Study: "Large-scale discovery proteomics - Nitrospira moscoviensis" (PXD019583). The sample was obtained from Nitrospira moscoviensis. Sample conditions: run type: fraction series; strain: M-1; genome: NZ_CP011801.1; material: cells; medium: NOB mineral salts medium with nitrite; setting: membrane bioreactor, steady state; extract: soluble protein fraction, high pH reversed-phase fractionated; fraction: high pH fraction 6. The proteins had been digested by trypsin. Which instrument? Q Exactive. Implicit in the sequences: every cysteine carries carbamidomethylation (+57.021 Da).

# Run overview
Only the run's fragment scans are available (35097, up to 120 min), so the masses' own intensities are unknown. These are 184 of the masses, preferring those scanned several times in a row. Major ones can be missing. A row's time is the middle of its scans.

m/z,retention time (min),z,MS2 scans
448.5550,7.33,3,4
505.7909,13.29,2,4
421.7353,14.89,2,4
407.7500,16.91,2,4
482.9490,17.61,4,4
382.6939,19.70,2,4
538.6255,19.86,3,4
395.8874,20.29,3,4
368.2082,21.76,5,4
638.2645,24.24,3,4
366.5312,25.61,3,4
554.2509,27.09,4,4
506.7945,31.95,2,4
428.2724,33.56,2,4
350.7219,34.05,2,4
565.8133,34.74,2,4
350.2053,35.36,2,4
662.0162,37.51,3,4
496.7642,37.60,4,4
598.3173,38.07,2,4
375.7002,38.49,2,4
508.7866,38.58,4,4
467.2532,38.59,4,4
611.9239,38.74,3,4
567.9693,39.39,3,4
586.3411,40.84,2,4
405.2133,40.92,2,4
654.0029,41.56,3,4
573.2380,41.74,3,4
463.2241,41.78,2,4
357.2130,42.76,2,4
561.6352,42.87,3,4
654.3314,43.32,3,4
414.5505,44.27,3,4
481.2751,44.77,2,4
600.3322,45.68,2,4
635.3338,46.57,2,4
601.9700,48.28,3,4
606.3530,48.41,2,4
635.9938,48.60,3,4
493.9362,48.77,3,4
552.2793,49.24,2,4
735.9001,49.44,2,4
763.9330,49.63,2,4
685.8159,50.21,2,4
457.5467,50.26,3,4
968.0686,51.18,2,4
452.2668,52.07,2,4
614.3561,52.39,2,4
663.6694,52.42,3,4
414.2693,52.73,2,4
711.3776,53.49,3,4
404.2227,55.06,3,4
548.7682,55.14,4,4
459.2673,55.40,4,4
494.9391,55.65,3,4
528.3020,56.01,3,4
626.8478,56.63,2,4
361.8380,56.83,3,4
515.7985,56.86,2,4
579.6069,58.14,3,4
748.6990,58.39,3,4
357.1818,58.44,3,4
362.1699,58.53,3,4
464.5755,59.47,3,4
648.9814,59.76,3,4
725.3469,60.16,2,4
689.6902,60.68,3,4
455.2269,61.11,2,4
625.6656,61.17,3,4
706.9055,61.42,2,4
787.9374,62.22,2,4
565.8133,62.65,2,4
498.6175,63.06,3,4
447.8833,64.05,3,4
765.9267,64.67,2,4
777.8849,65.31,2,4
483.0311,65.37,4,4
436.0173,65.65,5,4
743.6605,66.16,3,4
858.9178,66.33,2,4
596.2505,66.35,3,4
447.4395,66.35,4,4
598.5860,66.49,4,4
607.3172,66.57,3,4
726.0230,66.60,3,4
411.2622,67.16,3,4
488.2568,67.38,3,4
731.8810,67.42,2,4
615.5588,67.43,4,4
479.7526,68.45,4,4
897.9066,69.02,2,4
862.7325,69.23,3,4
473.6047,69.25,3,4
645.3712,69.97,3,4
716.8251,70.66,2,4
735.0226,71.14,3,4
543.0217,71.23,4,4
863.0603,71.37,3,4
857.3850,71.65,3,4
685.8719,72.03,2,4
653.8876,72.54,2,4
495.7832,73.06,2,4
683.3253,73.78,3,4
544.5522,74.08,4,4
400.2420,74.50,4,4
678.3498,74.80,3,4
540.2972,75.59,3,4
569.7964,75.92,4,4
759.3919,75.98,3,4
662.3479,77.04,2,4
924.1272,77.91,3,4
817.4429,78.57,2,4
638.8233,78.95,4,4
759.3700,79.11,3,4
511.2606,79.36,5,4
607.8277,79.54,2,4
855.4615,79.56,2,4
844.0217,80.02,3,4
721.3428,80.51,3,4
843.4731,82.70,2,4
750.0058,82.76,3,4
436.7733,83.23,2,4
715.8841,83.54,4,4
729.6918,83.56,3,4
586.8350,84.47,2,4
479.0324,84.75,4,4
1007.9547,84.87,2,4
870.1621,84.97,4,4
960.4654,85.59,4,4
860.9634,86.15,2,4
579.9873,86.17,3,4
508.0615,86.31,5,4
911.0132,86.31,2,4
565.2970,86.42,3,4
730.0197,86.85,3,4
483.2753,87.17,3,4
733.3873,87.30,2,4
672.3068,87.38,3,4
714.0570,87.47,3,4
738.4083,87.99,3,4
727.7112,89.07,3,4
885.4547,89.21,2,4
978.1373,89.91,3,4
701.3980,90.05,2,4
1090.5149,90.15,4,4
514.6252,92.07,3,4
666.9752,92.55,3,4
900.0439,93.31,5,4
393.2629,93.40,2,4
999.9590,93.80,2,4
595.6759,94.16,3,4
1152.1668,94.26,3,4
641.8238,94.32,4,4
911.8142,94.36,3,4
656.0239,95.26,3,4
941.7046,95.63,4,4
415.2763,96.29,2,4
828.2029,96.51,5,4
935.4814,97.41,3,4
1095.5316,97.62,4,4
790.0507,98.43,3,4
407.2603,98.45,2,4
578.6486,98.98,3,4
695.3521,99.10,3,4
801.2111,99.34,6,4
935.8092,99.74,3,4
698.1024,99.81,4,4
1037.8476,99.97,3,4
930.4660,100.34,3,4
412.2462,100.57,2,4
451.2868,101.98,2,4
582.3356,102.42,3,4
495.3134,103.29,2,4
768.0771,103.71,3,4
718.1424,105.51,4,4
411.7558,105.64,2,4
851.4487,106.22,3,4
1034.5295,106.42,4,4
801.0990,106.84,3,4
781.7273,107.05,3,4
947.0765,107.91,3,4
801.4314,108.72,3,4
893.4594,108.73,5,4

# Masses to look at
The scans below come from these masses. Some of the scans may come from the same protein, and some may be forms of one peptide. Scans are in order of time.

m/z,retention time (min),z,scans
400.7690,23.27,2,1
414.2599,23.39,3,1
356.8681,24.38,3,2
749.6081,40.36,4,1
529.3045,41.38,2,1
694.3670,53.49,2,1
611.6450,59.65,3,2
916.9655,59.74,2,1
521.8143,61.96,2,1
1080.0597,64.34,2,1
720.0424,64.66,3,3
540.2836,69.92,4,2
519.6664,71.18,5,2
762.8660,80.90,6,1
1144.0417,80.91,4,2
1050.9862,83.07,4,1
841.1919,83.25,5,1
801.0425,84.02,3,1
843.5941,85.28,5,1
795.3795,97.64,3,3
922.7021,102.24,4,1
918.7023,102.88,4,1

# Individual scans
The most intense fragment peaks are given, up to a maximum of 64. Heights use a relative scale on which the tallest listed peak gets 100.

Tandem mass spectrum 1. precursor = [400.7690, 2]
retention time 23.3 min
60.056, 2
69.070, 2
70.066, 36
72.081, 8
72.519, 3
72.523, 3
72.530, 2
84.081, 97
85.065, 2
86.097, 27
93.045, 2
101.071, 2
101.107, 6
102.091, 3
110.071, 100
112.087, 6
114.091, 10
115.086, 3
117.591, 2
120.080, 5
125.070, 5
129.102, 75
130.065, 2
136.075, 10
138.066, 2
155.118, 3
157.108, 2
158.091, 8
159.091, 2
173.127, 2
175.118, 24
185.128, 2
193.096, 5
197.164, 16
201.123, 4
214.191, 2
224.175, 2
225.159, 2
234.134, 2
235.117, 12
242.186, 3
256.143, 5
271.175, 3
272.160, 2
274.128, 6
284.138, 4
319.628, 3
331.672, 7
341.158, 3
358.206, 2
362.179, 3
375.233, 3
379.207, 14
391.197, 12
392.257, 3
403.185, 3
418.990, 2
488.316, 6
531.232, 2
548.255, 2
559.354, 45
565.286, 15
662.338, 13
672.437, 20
Ions assigned: 84.081 = immonium K-NH3, 86.097 = immonium L/I, 101.107 = a1, 112.087 = immonium R-NH3, 157.108 = y1-H2O, 158.091 = y1-NH3, 175.118 = y1, 214.191 = a2, 224.175 = b2-H2O, 225.159 = b2-NH3, 242.186 = b2, 271.175 = y2-NH3, 272.160 = internal-ALS, 358.206 = y3-NH3, 375.233 = y3, 392.257 = precursor-NH3 2+, 488.316 = y4, 559.354 = y5, 672.437 = y6
Sequence: KIALSLR
How sure: firm, 99%

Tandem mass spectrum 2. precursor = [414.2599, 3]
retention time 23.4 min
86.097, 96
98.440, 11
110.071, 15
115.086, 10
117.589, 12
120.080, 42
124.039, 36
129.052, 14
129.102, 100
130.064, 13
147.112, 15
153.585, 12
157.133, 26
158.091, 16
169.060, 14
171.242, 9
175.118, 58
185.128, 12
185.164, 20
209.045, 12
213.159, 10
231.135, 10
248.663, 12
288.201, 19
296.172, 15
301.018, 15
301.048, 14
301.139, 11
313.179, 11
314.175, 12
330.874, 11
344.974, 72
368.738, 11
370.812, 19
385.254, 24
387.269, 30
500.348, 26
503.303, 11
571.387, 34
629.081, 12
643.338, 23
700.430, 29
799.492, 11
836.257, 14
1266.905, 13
Ions assigned: 86.097 = immonium L/I, 158.091 = y1-NH3, 175.118 = y1, 288.201 = y2, 296.172 = b3-H2O, 314.175 = b3, 387.269 = y3, 500.348 = y4, 571.387 = y5, 700.430 = y6, 799.492 = y7
Sequence: KGQKVEAIVLR
How sure: firm, 99%

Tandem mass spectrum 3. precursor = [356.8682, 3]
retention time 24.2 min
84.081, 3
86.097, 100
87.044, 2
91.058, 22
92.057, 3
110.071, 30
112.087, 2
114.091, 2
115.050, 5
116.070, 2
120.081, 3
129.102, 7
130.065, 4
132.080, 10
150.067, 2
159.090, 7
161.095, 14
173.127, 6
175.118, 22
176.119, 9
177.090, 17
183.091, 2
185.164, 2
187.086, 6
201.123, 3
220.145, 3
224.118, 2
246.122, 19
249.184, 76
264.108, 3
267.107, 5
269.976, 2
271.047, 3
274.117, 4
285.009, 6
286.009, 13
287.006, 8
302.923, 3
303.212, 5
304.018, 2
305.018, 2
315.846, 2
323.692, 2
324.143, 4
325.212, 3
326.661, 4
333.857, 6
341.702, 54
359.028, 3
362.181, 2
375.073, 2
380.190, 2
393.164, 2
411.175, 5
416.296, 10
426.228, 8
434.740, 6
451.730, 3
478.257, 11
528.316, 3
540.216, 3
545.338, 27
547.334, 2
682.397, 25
Ions assigned: 84.081 = immonium K-NH3, 86.097 = immonium L/I, 110.071 = immonium H, 112.087 = immonium R-NH3, 159.090 = immonium W, 173.127 = a2, 175.118 = y1, 201.123 = b2, 246.122 = internal-SW-CO, 267.107 = internal-HE, 274.117 = internal-SW, 303.212 = y2, 324.143 = internal-WH, 341.702 = y5 2+, 362.181 = internal-HEI-H2O, 380.190 = internal-HEI, 393.164 = internal-SWH-H2O, 411.175 = internal-SWH, 416.296 = y3, 426.228 = y6-NH3 2+, 434.740 = y6 2+, 478.257 = y7 2+, 528.316 = y4-NH3, 540.216 = internal-SWHE, 545.338 = y4, 682.397 = y5
Sequence: LSWHEIKR
How sure: firm, 99%

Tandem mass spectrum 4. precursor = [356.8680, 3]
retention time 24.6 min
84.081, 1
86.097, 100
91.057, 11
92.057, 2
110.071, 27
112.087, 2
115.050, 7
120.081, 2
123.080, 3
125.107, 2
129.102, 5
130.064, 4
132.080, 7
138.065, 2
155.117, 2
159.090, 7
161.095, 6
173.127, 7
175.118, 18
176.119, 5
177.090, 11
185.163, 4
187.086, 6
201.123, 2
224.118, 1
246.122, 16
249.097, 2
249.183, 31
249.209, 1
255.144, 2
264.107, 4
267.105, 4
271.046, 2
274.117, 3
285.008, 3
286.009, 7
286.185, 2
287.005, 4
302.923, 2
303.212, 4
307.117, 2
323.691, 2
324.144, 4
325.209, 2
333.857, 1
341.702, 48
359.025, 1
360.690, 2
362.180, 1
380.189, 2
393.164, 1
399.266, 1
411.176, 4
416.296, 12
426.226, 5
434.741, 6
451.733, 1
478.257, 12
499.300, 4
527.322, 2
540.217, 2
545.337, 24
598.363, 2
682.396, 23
The same precursor as scan 3 and at about the same time. Shared peaks include scan 3's y1, y2, y3, y4, y5, y5 2+, y6 2+ and y7 2+.
Ions assigned: 84.081 = immonium K-NH3, 86.097 = immonium L/I, 110.071 = immonium H, 112.087 = immonium R-NH3, 159.090 = immonium W, 173.127 = a2, 175.118 = y1, 201.123 = b2, 246.122 = internal-SW-CO, 249.097 = internal-HE-H2O, 267.105 = internal-HE, 274.117 = internal-SW, 286.185 = y2-NH3, 303.212 = y2, 324.144 = internal-WH, 341.702 = y5 2+, 362.180 = internal-HEI-H2O, 380.189 = internal-HEI, 393.164 = internal-SWH-H2O, 399.266 = y3-NH3, 411.176 = internal-SWH, 416.296 = y3, 426.226 = y6-NH3 2+, 434.741 = y6 2+, 478.257 = y7 2+, 527.322 = y4-H2O, 540.217 = internal-SWHE, 545.337 = y4, 682.396 = y5
Sequence: LSWHEIKR
How sure: firm, 99%

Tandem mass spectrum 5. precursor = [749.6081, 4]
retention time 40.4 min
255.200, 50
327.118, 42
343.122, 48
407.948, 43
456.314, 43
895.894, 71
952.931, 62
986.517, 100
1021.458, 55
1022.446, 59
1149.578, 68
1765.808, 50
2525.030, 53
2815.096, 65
Ions assigned: 343.122 = b4-H2O, 895.894 = y15 2+, 952.931 = y16 2+, 986.517 = y8, 1021.458 = y17 2+, 1149.578 = y9
Sequence: DSGTIKPAAIHNGEGTCHYFHQTINAR
How sure: tentative, 60%

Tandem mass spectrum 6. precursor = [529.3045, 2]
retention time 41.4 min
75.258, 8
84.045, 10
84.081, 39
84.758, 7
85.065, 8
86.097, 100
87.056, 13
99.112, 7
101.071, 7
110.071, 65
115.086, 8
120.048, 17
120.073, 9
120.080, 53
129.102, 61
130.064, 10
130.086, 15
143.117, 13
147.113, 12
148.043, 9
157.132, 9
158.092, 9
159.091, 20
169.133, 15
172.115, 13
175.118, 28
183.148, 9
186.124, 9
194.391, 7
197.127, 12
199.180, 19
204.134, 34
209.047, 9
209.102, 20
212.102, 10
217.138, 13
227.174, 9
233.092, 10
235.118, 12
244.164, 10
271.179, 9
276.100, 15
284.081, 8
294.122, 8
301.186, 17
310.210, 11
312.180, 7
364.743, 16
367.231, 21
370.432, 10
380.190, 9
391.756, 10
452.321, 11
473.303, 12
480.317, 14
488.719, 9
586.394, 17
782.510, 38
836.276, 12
Ions assigned: 84.081 = immonium K-NH3, 86.097 = immonium L/I, 101.071 = a2, 129.102 = y1-H2O, 130.086 = y1-NH3, 147.113 = y1, 186.124 = y2-H2O, 204.134 = y2, 212.102 = b3-CH4SO, 276.100 = b3, 310.210 = internal-PVL, 367.231 = internal-PVLG, 391.756 = y8 2+, 473.303 = y5, 480.317 = internal-PVLGI, 586.394 = y6, 782.510 = y8
Sequence: AGM[Oxidation]PVLGIVGK
How sure: firm, 99%

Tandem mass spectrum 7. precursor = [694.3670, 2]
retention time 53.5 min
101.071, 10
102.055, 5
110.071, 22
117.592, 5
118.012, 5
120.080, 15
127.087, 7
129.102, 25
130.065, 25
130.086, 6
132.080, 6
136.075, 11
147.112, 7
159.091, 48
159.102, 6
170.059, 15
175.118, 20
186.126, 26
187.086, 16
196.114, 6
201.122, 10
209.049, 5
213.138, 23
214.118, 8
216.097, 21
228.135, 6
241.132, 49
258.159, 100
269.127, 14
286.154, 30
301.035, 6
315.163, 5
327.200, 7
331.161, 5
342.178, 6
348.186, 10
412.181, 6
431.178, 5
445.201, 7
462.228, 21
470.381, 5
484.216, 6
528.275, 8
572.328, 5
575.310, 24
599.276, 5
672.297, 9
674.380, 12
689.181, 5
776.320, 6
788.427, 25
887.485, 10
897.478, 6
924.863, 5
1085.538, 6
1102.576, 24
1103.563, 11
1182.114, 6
Ions assigned: 129.102 = y1-H2O, 130.086 = y1-NH3, 147.112 = y1, 159.091 = immonium W, 201.122 = internal-VT, 214.118 = internal-NV, 216.097 = internal-TN, 228.135 = internal-LN, 258.159 = a2, 286.154 = b2, 315.163 = internal-VTN, 327.200 = internal-NVL, 331.161 = y3-NH3, 348.186 = y3, 445.201 = y4-NH3, 462.228 = y4, 484.216 = b4-NH3, 575.310 = y5, 674.380 = y6, 788.427 = y7, 887.485 = y8, 1085.538 = y10-NH3, 1102.576 = y10
Sequence: WVTNVNVLNNSK
How sure: firm, 99%

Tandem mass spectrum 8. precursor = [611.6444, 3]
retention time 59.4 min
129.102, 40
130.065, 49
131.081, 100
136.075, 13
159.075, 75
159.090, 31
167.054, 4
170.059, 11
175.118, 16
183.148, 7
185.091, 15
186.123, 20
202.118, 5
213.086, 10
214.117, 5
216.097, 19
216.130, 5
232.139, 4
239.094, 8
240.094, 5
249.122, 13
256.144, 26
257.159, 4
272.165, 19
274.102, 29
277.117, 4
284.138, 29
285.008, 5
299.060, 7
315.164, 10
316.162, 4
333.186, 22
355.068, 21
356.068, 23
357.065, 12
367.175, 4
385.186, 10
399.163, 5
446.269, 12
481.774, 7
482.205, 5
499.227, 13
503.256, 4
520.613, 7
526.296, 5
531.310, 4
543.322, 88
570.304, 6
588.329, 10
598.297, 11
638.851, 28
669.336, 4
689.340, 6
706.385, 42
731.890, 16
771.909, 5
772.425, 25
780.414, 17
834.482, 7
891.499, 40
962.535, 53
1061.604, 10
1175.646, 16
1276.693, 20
Ions assigned: 131.081 = a2, 136.075 = immonium Y, 159.075 = b2, 159.090 = immonium W, 175.118 = y1, 185.091 = internal-DP-CO, 186.123 = internal-GK, 213.086 = internal-DP, 214.117 = internal-NV, 216.097 = internal-TN, 256.144 = internal-PW-CO, 257.159 = internal-AGK, 272.165 = y5 2+, 274.102 = b3, 284.138 = internal-PW, 315.164 = internal-TNV, 316.162 = y3-NH3, 333.186 = y3, 367.175 = internal-PWT-H2O, 385.186 = internal-PWT, 399.163 = internal-DPW, 446.269 = y4, 481.774 = y9 2+, 499.227 = internal-PWTN, 520.613 = y14 3+, 526.296 = y5-NH3, 531.310 = y10 2+, 543.322 = y5, 588.329 = y11 2+, 598.297 = internal-PWTNV, 638.851 = y12 2+, 669.336 = internal-PWTNVA, 706.385 = y6, 731.890 = y13 2+, 771.909 = y14-NH3 2+, 780.414 = y14 2+, 834.482 = y7, 891.499 = y8, 962.535 = y9, 1061.604 = y10, 1175.646 = y11, 1276.693 = y12
Sequence: SADPWTNVAGKYPIGTR
How sure: firm, 99%

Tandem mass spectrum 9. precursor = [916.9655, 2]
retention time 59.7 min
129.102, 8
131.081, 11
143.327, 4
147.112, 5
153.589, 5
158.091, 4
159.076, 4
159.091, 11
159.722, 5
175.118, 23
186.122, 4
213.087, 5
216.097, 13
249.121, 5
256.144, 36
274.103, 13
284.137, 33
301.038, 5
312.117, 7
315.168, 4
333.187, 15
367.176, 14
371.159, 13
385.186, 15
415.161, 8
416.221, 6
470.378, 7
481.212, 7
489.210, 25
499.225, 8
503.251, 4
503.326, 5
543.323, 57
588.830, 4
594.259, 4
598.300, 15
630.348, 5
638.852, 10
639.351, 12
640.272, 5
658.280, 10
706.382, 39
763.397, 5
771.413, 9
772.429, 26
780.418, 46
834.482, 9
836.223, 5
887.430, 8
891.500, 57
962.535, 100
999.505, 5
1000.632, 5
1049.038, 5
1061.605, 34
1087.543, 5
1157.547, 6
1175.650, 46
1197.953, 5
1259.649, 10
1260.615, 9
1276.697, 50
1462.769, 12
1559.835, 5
The same neutral mass as scan 8, in a different charge state and at about the same time. The peaks in common include scan 8's y7, y8, y9, y10, y11, y12, y12 2+ and y14 2+.
Ions assigned: 131.081 = a2, 158.091 = y1-NH3, 159.076 = b2, 159.091 = immonium W, 175.118 = y1, 186.122 = internal-GK, 213.087 = internal-DP, 216.097 = internal-TN, 256.144 = internal-PW-CO, 274.103 = b3, 284.137 = internal-PW, 333.187 = y3, 367.176 = internal-PWT-H2O, 371.159 = b4, 385.186 = internal-PWT, 499.225 = internal-PWTN, 543.323 = y5, 598.300 = internal-PWTNV, 638.852 = y12 2+, 639.351 = y12 2+ isotope, 640.272 = b6-H2O, 658.280 = b6, 706.382 = y6, 771.413 = y14-H2O 2+, 780.418 = y14 2+, 834.482 = y7, 891.500 = y8, 962.535 = y9, 1061.605 = y10, 1175.650 = y11, 1276.697 = y12, 1462.769 = y13, 1559.835 = y14
Sequence: SADPWTNVAGKYPIGTR
How sure: firm, 99%

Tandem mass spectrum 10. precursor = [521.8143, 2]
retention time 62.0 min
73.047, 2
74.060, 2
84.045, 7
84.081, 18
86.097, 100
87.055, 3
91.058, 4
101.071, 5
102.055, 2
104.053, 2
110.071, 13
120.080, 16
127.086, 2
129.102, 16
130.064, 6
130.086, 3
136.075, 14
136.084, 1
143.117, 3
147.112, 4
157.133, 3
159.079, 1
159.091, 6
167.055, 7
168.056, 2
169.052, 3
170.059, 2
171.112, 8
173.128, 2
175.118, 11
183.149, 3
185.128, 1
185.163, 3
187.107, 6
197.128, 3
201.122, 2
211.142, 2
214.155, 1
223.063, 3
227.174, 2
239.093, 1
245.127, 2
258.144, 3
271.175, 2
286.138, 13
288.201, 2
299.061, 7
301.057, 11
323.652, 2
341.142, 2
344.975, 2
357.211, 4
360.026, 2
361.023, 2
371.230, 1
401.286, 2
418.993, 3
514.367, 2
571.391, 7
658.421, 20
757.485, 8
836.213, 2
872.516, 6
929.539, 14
Ions assigned: 86.097 = immonium L/I, 143.117 = a2, 171.112 = b2, 175.118 = y1, 187.107 = internal-VS, 227.174 = internal-LL, 258.144 = a3, 271.175 = y2-NH3, 286.138 = b3, 288.201 = y2, 357.211 = internal-VSGL, 371.230 = internal-SGLL, 401.286 = y3, 514.367 = y4, 571.391 = y5, 658.421 = y6, 757.485 = y7, 872.516 = y8, 929.539 = y9
Sequence: IGDVSGLLIR
How sure: firm, 99%

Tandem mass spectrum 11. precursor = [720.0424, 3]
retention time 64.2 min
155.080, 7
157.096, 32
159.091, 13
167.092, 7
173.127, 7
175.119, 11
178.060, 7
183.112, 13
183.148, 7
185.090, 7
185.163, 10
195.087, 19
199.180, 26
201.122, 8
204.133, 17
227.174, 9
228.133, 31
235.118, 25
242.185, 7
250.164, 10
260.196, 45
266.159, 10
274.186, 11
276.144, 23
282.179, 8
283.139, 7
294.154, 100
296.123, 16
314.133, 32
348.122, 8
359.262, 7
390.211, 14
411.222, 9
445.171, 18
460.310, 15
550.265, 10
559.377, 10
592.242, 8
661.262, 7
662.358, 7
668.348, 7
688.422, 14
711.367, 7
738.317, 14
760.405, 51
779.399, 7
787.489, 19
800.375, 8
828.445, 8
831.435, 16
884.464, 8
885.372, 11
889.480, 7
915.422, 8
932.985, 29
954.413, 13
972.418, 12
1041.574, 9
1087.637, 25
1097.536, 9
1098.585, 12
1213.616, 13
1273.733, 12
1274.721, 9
Ions assigned: 157.096 = b2, 167.092 = internal-GH-CO, 173.127 = internal-VT-CO, 183.112 = internal-VT-H2O, 185.090 = internal-PS, 195.087 = internal-GH, 201.122 = internal-VT, 235.118 = internal-HP, 242.185 = y2-H2O, 260.196 = y2, 266.159 = a3, 276.144 = b3-H2O, 294.154 = b3, 296.123 = internal-PSE-H2O, 314.133 = internal-PSE, 348.122 = internal-SEM, 359.262 = y3, 445.171 = internal-PSEM, 460.310 = y4, 559.377 = y5, 592.242 = internal-PSEMF, 688.422 = y6, 738.317 = b7, 787.489 = y7, 800.375 = b15 2+, 884.464 = y16 2+, 932.985 = y17 2+, 954.413 = b9-H2O, 972.418 = b9, 1087.637 = y10, 1273.733 = y12
Sequence: VGHPSEMFSVGDKVEVTVLK
How sure: firm, 99%
Likely also present: ILDGPLAPIGCVSK, charge 2, m/z 720.40; its peaks: 227.174 = b2, 550.265 = y5, 831.435 = y8, 1041.574 = y10, 1098.585 = y11, 1213.616 = y12

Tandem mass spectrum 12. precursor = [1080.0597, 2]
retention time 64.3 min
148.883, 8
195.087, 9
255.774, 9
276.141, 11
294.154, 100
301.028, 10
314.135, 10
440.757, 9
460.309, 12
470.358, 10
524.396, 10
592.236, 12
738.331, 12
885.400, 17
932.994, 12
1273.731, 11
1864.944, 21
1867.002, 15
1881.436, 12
Ions assigned: 195.087 = internal-GH, 276.141 = b3-H2O, 294.154 = b3, 314.135 = internal-PSE, 460.309 = y4, 738.331 = b7, 885.400 = b8, 932.994 = y17 2+, 1273.731 = y12, 1864.944 = y17
Sequence: VGHPSEMFSVGDKVEVTVLK at M+1
How sure: tentative, 60%

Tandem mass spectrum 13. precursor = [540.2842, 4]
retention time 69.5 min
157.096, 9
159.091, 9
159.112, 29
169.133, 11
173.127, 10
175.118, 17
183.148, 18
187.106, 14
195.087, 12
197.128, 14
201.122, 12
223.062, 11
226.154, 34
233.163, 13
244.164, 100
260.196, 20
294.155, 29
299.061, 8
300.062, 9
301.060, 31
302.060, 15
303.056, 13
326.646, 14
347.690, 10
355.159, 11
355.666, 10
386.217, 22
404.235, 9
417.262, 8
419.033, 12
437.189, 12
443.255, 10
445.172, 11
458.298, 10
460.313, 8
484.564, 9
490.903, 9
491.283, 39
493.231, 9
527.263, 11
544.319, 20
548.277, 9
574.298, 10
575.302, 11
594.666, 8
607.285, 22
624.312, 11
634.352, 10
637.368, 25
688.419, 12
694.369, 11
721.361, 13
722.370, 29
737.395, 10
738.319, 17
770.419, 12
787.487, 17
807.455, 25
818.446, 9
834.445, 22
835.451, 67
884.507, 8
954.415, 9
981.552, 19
Same neutral mass as scan 11, at another charge, but 5 min later. Shared peaks include scan 11's b2, b3, b7, y2, y4, y6 and y7.
Ions assigned: 157.096 = b2, 260.196 = y2, 294.155 = b3, 445.172 = internal-PSEM, 458.298 = y8 2+, 460.313 = y4, 490.903 = b14 3+, 544.319 = y10 2+, 607.285 = b6, 637.368 = y12 2+, 688.419 = y6, 738.319 = b7, 787.487 = y7, 954.415 = b9-H2O
Sequence: VGHPSEMFSVGDKVEVTVLK
How sure: firm, 99%

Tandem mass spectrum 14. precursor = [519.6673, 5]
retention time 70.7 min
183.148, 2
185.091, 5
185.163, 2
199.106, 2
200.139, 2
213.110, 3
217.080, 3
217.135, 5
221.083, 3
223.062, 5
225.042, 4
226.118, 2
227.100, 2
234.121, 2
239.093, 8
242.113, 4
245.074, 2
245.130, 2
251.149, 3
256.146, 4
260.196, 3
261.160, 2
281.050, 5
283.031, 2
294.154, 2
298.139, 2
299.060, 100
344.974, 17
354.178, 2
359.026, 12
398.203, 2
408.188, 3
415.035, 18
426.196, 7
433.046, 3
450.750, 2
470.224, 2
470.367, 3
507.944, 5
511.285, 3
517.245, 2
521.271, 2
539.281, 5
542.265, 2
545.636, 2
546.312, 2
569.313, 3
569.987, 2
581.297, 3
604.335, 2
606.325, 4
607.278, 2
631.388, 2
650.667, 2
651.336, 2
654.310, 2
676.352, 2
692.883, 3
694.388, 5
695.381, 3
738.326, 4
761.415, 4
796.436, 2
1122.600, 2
Ions assigned: 294.154 = b3, 507.944 = y13 3+, 569.987 = y15 3+, 581.297 = y4, 607.278 = b6, 694.388 = y5, 738.326 = b7, 761.415 = y13 2+, 1122.600 = y9
Sequence: VGHPSEMFSVGDKVEVTVLKYDR at M+2
How sure: good, 90%

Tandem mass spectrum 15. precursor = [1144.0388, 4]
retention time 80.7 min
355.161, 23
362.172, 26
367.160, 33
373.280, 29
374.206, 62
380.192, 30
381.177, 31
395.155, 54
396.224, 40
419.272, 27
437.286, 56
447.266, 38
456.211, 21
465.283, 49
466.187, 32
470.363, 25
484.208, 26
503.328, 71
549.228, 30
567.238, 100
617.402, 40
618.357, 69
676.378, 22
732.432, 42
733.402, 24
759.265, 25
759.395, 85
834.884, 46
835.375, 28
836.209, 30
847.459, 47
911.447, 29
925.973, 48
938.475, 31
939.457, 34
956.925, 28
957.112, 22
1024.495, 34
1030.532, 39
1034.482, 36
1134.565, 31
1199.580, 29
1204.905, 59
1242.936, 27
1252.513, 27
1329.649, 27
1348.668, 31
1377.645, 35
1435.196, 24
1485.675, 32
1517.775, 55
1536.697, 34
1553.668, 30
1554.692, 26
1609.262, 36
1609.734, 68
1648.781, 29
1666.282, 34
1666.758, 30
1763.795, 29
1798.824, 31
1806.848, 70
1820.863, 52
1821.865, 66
Ions assigned: 355.161 = internal-GPEA, 362.172 = internal-TPY, 374.206 = internal-PYL, 395.155 = b4-H2O, 396.224 = internal-LPNA, 466.187 = b5-H2O, 484.208 = b5, 503.328 = y4, 567.238 = b6-H2O, 618.357 = y5, 759.395 = y13 2+, 925.973 = y16 2+, 957.112 = y24 3+, 1024.495 = y26 3+, 1242.936 = y32 3+, 1329.649 = y34 3+, 1377.645 = y23 2+, 1435.196 = y24 2+, 1485.675 = y25 2+, 1517.775 = y13, 1609.734 = y27 2+, 1666.282 = y28 2+, 1798.824 = y31-NH3 2+
Sequence: EGPEATPYLPNAIFTTN[Deamidated]PYCRPDDYGIPITAQHHDDKTVR at M+2
How sure: fair, 70%
Lower-ranked matches: EGPEATPYLPN[Deamidated]AIFTTNPYCRPDDYGIPITAQHHDDKTVR at M+2 [speculative, 10%]; EGPEATPYLPNAIFTTNPYCRPDDYGIPITAQHHDDKTVR at M+3 [speculative, 10%]
The extra dalton could be deamidation or an isotope peak.

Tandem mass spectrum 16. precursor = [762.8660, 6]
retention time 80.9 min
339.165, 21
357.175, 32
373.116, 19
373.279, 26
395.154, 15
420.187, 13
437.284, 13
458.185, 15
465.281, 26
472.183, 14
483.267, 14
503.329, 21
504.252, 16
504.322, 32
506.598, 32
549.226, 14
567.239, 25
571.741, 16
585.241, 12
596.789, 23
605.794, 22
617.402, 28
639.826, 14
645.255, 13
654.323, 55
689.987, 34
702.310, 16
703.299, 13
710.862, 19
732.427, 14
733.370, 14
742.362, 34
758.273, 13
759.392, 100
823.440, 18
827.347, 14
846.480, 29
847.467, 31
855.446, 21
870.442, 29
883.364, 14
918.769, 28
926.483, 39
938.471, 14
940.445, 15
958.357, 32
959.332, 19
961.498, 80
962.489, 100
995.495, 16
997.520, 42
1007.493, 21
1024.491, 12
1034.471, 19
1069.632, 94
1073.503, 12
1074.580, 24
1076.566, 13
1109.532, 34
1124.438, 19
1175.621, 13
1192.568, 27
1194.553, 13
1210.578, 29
Ions assigned: 395.154 = b4-H2O, 503.329 = y4, 504.252 = y8 2+, 506.598 = y13 3+, 567.239 = b6-H2O, 585.241 = b6, 654.323 = y11 2+, 710.862 = y12 2+, 733.370 = y6, 759.392 = y13 2+, 827.347 = b8-H2O, 870.442 = y7, 918.769 = y23 3+, 940.445 = b9-H2O, 1007.493 = y8
Sequence: EGPEATPYLPNAIFTTNPYCRPDDYGIPITAQHHDDKTVR at M+2
How sure: tentative, 55%

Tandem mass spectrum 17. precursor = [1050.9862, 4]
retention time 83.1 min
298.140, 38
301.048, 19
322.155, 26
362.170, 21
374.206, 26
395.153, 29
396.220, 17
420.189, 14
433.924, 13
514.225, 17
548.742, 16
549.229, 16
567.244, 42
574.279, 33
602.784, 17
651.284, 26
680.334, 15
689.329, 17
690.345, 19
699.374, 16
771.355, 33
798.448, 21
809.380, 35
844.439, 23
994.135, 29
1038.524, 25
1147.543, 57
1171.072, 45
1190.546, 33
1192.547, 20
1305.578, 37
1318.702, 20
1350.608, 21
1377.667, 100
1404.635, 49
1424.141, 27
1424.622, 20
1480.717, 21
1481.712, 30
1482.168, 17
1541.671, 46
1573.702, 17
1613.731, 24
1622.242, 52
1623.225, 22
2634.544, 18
Ions assigned: 298.140 = internal-PEA, 362.170 = internal-TPY, 374.206 = internal-PYL, 395.153 = b4-H2O, 514.225 = y4, 567.244 = b6-H2O, 574.279 = y10 2+, 651.284 = y5, 1147.543 = y10, 1192.547 = y20 2+, 1350.608 = y23 2+, 1424.141 = y24 2+, 1480.717 = y13, 1481.712 = y13 isotope, 1573.702 = y27 2+, 1613.731 = y28-NH3 2+, 1622.242 = y28 2+
Sequence: EGPEATPYLPN[Deamidated]AIFTTNPYCRPDDYGIPVTAQHHDDK
How sure: fair, 65%
Lower-ranked matches: EGPEATPYLPNAIFTTNPYCRPDDYGIPVTAQHHDDK at M+1 [speculative, 25%]
The extra dalton could be deamidation or an isotope peak.

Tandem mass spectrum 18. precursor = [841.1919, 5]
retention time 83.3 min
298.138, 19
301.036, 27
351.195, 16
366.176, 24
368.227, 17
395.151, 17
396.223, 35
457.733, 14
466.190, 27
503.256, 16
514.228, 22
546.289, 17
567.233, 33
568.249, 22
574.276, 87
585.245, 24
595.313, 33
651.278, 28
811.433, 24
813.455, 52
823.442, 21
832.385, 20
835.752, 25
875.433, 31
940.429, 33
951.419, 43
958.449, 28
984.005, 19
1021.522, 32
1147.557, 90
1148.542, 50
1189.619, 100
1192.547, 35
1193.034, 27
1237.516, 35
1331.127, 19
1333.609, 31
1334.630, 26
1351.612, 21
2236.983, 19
Ions assigned: 298.138 = internal-PEA, 395.151 = b4-H2O, 396.223 = internal-LPNA, 466.190 = b5-H2O, 514.228 = y4, 567.233 = b6-H2O, 574.276 = y10 2+, 585.245 = b6, 651.278 = y5, 832.385 = y7-H2O, 940.429 = b9-H2O, 951.419 = y8, 958.449 = b9, 1147.557 = y10, 1192.547 = y20 2+, 1351.612 = b24-H2O 2+, 2236.983 = b20
Sequence: EGPEATPYLPNAIFTTNPYCRPDDYGIPVTAQHHDDK at M+2
How sure: tentative, 55%

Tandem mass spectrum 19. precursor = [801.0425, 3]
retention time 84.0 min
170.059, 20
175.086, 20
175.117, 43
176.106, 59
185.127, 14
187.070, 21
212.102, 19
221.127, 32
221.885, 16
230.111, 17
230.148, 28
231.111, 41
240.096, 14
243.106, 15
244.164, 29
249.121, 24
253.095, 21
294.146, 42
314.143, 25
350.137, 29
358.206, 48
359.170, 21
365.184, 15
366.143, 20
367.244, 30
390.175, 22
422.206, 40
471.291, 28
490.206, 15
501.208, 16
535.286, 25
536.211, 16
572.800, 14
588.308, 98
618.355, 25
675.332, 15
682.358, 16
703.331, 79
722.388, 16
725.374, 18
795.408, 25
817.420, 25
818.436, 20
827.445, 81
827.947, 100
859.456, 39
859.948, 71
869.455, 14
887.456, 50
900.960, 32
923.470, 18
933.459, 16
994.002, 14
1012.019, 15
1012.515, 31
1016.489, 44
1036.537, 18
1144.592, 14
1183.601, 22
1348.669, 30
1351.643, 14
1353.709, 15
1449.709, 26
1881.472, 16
Ions assigned: 187.070 = b2, 230.148 = y2-CH4SO, 294.146 = y2, 350.137 = b3, 358.206 = y4-CH4SO, 365.184 = y3, 422.206 = y4, 471.291 = y5-CH4SO, 535.286 = y5, 536.211 = b4, 618.355 = y6-CH4SO, 682.358 = y6
Sequence: ADYWMPLRPESDGSLFLGAM[Oxidation]K at M+1
How sure: good, 90%

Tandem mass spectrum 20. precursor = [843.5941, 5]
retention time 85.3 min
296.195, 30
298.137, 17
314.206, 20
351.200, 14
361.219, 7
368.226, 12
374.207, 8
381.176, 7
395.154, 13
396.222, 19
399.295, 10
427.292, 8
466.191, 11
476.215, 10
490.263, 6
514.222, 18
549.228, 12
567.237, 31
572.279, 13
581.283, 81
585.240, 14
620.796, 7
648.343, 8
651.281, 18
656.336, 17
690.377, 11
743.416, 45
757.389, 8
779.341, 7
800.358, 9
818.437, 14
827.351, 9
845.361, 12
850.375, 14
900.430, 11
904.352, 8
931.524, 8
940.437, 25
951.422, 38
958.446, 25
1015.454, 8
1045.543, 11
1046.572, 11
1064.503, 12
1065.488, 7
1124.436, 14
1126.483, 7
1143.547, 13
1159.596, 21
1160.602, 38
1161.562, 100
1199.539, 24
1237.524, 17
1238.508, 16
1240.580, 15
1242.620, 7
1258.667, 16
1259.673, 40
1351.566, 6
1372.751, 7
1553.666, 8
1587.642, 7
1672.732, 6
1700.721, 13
Ions assigned: 298.137 = internal-PEA, 374.207 = internal-PYL, 395.154 = b4-H2O, 396.222 = internal-LPNA, 466.191 = b5-H2O, 476.215 = y8 2+, 514.222 = y4, 567.237 = b6-H2O, 572.279 = y10-H2O 2+, 581.283 = y10 2+, 648.343 = internal-PITAQH, 651.281 = y5, 656.336 = internal-PYLPNA, 779.341 = y6, 827.351 = b8-H2O, 845.361 = b8, 850.375 = y7, 940.437 = b9-H2O, 951.422 = y8, 958.446 = b9, 1064.503 = y9, 1143.547 = y10-H2O, 1161.562 = y10, 1199.539 = y20 2+, 1240.580 = b12
Sequence: EGPEATPYLPNAIFTTNPYCRPDDYGIPITAQHHDDK
How sure: good, 90%

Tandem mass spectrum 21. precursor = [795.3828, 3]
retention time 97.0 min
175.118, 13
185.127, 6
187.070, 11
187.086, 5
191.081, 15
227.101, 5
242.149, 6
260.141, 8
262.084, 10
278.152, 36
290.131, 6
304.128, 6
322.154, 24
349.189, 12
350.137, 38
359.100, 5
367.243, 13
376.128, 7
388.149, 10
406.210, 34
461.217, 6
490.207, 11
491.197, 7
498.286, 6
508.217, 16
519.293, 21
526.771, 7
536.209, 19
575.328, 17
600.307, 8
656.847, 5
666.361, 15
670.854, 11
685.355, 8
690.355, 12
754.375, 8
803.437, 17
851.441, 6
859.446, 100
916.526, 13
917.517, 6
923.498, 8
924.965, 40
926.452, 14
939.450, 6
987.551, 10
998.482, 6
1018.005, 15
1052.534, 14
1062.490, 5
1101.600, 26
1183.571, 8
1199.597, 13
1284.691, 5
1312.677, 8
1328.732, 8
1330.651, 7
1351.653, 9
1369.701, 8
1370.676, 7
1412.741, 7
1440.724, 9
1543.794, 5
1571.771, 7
Ions assigned: 187.070 = b2, 227.101 = internal-PE, 242.149 = internal-LGA, 260.141 = y2-H2O, 278.152 = y2, 349.189 = y3, 350.137 = b3, 367.243 = internal-PLR, 406.210 = y4, 498.286 = internal-MPLR, 508.217 = a4, 519.293 = y5, 536.209 = b4, 666.361 = y6, 754.375 = y14 2+, 859.446 = y16 2+, 923.498 = y9, 924.965 = y17 2+, 1018.005 = y18 2+, 1351.653 = y13
Sequence: ADYWMPLRPESDGSLFLGAMK
How sure: firm, 99%

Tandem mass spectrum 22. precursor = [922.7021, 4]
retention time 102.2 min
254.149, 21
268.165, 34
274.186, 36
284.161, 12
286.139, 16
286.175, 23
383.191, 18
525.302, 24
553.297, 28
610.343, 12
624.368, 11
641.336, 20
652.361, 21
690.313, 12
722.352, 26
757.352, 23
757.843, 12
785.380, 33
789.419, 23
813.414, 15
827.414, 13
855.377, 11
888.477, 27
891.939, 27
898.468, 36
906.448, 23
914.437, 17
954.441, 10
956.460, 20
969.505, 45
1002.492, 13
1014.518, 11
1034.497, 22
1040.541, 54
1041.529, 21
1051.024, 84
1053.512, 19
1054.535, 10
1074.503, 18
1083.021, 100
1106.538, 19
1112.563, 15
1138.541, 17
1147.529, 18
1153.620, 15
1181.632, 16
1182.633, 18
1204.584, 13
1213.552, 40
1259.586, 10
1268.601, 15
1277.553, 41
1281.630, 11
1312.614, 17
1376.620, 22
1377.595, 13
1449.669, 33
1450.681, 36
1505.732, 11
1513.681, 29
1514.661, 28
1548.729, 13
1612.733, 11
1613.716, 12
Ions assigned: 254.149 = internal-PGV, 268.165 = b3-H2O, 274.186 = y2, 286.139 = internal-GVE, 286.175 = b3, 383.191 = internal-EPGV, 553.297 = internal-PGVEGL, 641.336 = y5, 722.352 = y19 3+, 757.352 = y12 2+, 827.414 = y6, 891.939 = y15 2+, 906.448 = b9, 914.437 = y7, 956.460 = y16 2+, 1002.492 = y18-CH4SO 2+, 1034.497 = y18 2+, 1051.024 = y19-CH4SO 2+, 1053.512 = b10, 1074.503 = y19-NH3 2+, 1083.021 = y19 2+, 1138.541 = y20-H2O 2+, 1147.529 = y20 2+, 1213.552 = y10-CH4SO, 1259.586 = y22-H2O 2+, 1268.601 = y22 2+, 1277.553 = y10, 1281.630 = b12, 1312.614 = y11-CH4SO, 1376.620 = y11, 1505.732 = b14-H2O, 1513.681 = y12, 1612.733 = y13
Sequence: VVSLTDYGAFVELEPGVEGLVHVSEM[Oxidation]SWTHEVR
How sure: firm, 99%

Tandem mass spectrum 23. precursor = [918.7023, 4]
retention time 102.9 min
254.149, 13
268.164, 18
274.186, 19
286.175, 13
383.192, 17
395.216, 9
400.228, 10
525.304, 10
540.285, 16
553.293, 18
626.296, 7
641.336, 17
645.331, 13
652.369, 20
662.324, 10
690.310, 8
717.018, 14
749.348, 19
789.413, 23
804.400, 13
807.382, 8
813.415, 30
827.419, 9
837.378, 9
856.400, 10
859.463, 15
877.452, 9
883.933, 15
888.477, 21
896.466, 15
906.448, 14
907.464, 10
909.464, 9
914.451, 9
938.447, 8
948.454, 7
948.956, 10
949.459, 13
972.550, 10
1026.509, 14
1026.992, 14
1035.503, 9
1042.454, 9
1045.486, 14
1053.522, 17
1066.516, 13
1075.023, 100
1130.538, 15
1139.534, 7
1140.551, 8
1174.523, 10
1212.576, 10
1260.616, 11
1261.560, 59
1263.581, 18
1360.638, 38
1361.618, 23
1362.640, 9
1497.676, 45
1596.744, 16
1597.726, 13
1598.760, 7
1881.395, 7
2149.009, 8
Relative to scan 22, the neutral mass is about 16.00 Da lighter. The peaks in common include scan 22's b3, b9, b10, y2, y5, y6 and y7. Shifted by that mass, divided by the ion's charge: scan 22's y10 to 1261.560, y11 to 1360.638, y12 to 1497.676, y12 2+ to 749.348, y13 to 1596.744.
Ions assigned: 254.149 = internal-PGV, 268.164 = b3-H2O, 274.186 = y2, 286.175 = b3, 383.192 = internal-EPGV, 540.285 = y4, 553.293 = internal-PGVEGL, 641.336 = y5, 717.018 = y19 3+, 749.348 = y12 2+, 827.419 = y6, 883.933 = y15 2+, 906.448 = b9, 914.451 = y7, 948.454 = y16 2+, 948.956 = y16 2+ isotope, 949.459 = y16 2+ 2nd isotope, 1026.509 = y18 2+, 1035.503 = b10-H2O, 1045.486 = y8, 1053.522 = b10, 1066.516 = y19-NH3 2+, 1075.023 = y19 2+, 1130.538 = y20-H2O 2+, 1139.534 = y20 2+, 1174.523 = y9, 1260.616 = y22 2+, 1261.560 = y10, 1360.638 = y11, 1497.676 = y12, 1596.744 = y13, 2149.009 = y19
Sequence: VVSLTDYGAFVELEPGVEGLVHVSEMSWTHEVR
How sure: firm, 99%

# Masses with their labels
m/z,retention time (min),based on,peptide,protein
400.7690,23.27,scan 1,KIALSLR,rpsA
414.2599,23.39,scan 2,KGQKVEAIVLR,rpsA
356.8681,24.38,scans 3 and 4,LSWHEIKR,"a variant or close relative of Putative Nitrite oxidoreductase, alpha subunit (A0A0K2GJY5)"
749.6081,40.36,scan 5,DSGTIKPAAIHNGEGTCHYFHQTINAR (uncertain),"a variant or close relative of Putative Nitrite oxidoreductase, alpha subunit (A0A0K2GJY5), if the peptide is right"
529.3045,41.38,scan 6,AGM[Oxidation]PVLGIVGK,"a variant or close relative of Putative Nitrite oxidoreductase, alpha subunit (A0A0K2GJY5)"
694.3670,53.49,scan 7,WVTNVNVLNNSK,"a variant or close relative of Putative Nitrite oxidoreductase, alpha subunit (A0A0K2GJY5)"
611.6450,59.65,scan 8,SADPWTNVAGKYPIGTR,rpsA
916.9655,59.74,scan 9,SADPWTNVAGKYPIGTR,rpsA
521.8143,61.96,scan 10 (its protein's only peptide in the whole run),IGDVSGLLIR,histidine kinase (A0A0K2GBF4) (rests on one peptide)
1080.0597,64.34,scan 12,VGHPSEMFSVGDKVEVTVLK at M+1 (uncertain),"rpsA, if the peptide is right"
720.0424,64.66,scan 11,VGHPSEMFSVGDKVEVTVLK,rpsA
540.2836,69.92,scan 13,VGHPSEMFSVGDKVEVTVLK,rpsA
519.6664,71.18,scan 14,VGHPSEMFSVGDKVEVTVLKYDR at M+2,rpsA
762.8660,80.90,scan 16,EGPEATPYLPNAIFTTNPYCRPDDYGIPITAQHHDDKTVR at M+2 (uncertain),"a variant or close relative of Putative Nitrite oxidoreductase, alpha subunit (A0A0K2GJY5), if the peptide is right"
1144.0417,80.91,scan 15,EGPEATPYLPNAIFTTN[Deamidated]PYCRPDDYGIPITAQHHDDKTVR at M+2 (uncertain),"a variant or close relative of Putative Nitrite oxidoreductase, alpha subunit (A0A0K2GJY5)"
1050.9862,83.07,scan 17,EGPEATPYLPN[Deamidated]AIFTTNPYCRPDDYGIPVTAQHHDDK (uncertain),"a variant or close relative of Putative Nitrite oxidoreductase, alpha subunit (A0A0K2GJY5)"
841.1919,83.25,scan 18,EGPEATPYLPNAIFTTNPYCRPDDYGIPVTAQHHDDK at M+2 (uncertain),"a variant or close relative of Putative Nitrite oxidoreductase, alpha subunit (A0A0K2GJY5), if the peptide is right"
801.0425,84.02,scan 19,ADYWMPLRPESDGSLFLGAM[Oxidation]K at M+1,"a variant or close relative of Putative Nitrite oxidoreductase, alpha subunit (A0A0K2GJY5)"
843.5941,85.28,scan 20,EGPEATPYLPNAIFTTNPYCRPDDYGIPITAQHHDDK,"a variant or close relative of Putative Nitrite oxidoreductase, alpha subunit (A0A0K2GJY5)"
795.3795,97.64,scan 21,ADYWMPLRPESDGSLFLGAMK,"a variant or close relative of Putative Nitrite oxidoreductase, alpha subunit (A0A0K2GJY5)"
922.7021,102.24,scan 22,VVSLTDYGAFVELEPGVEGLVHVSEM[Oxidation]SWTHEVR,rpsA
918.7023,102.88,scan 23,VVSLTDYGAFVELEPGVEGLVHVSEMSWTHEVR,rpsA

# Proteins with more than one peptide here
- Scans 1, 2, 8, 9, 11, 13, 14, 22 and 23: 6 peptides of Small ribosomal subunit protein bS1 (rpsA, A0A0K2G782). These scans cover residues 236-258, 271-287, 292-324, 419-429 and 523-529 of its 569 residues. Scan 12 may belong here too.
- Scans 3, 4, 6, 7, 15, 17, 19, 20 and 21: 7 peptides of Putative Nitrite oxidoreductase, alpha subunit (NITMOv2_4538, A0A0K2GJY5) or of its close relatives. Scans 5, 16 and 18 may belong here too.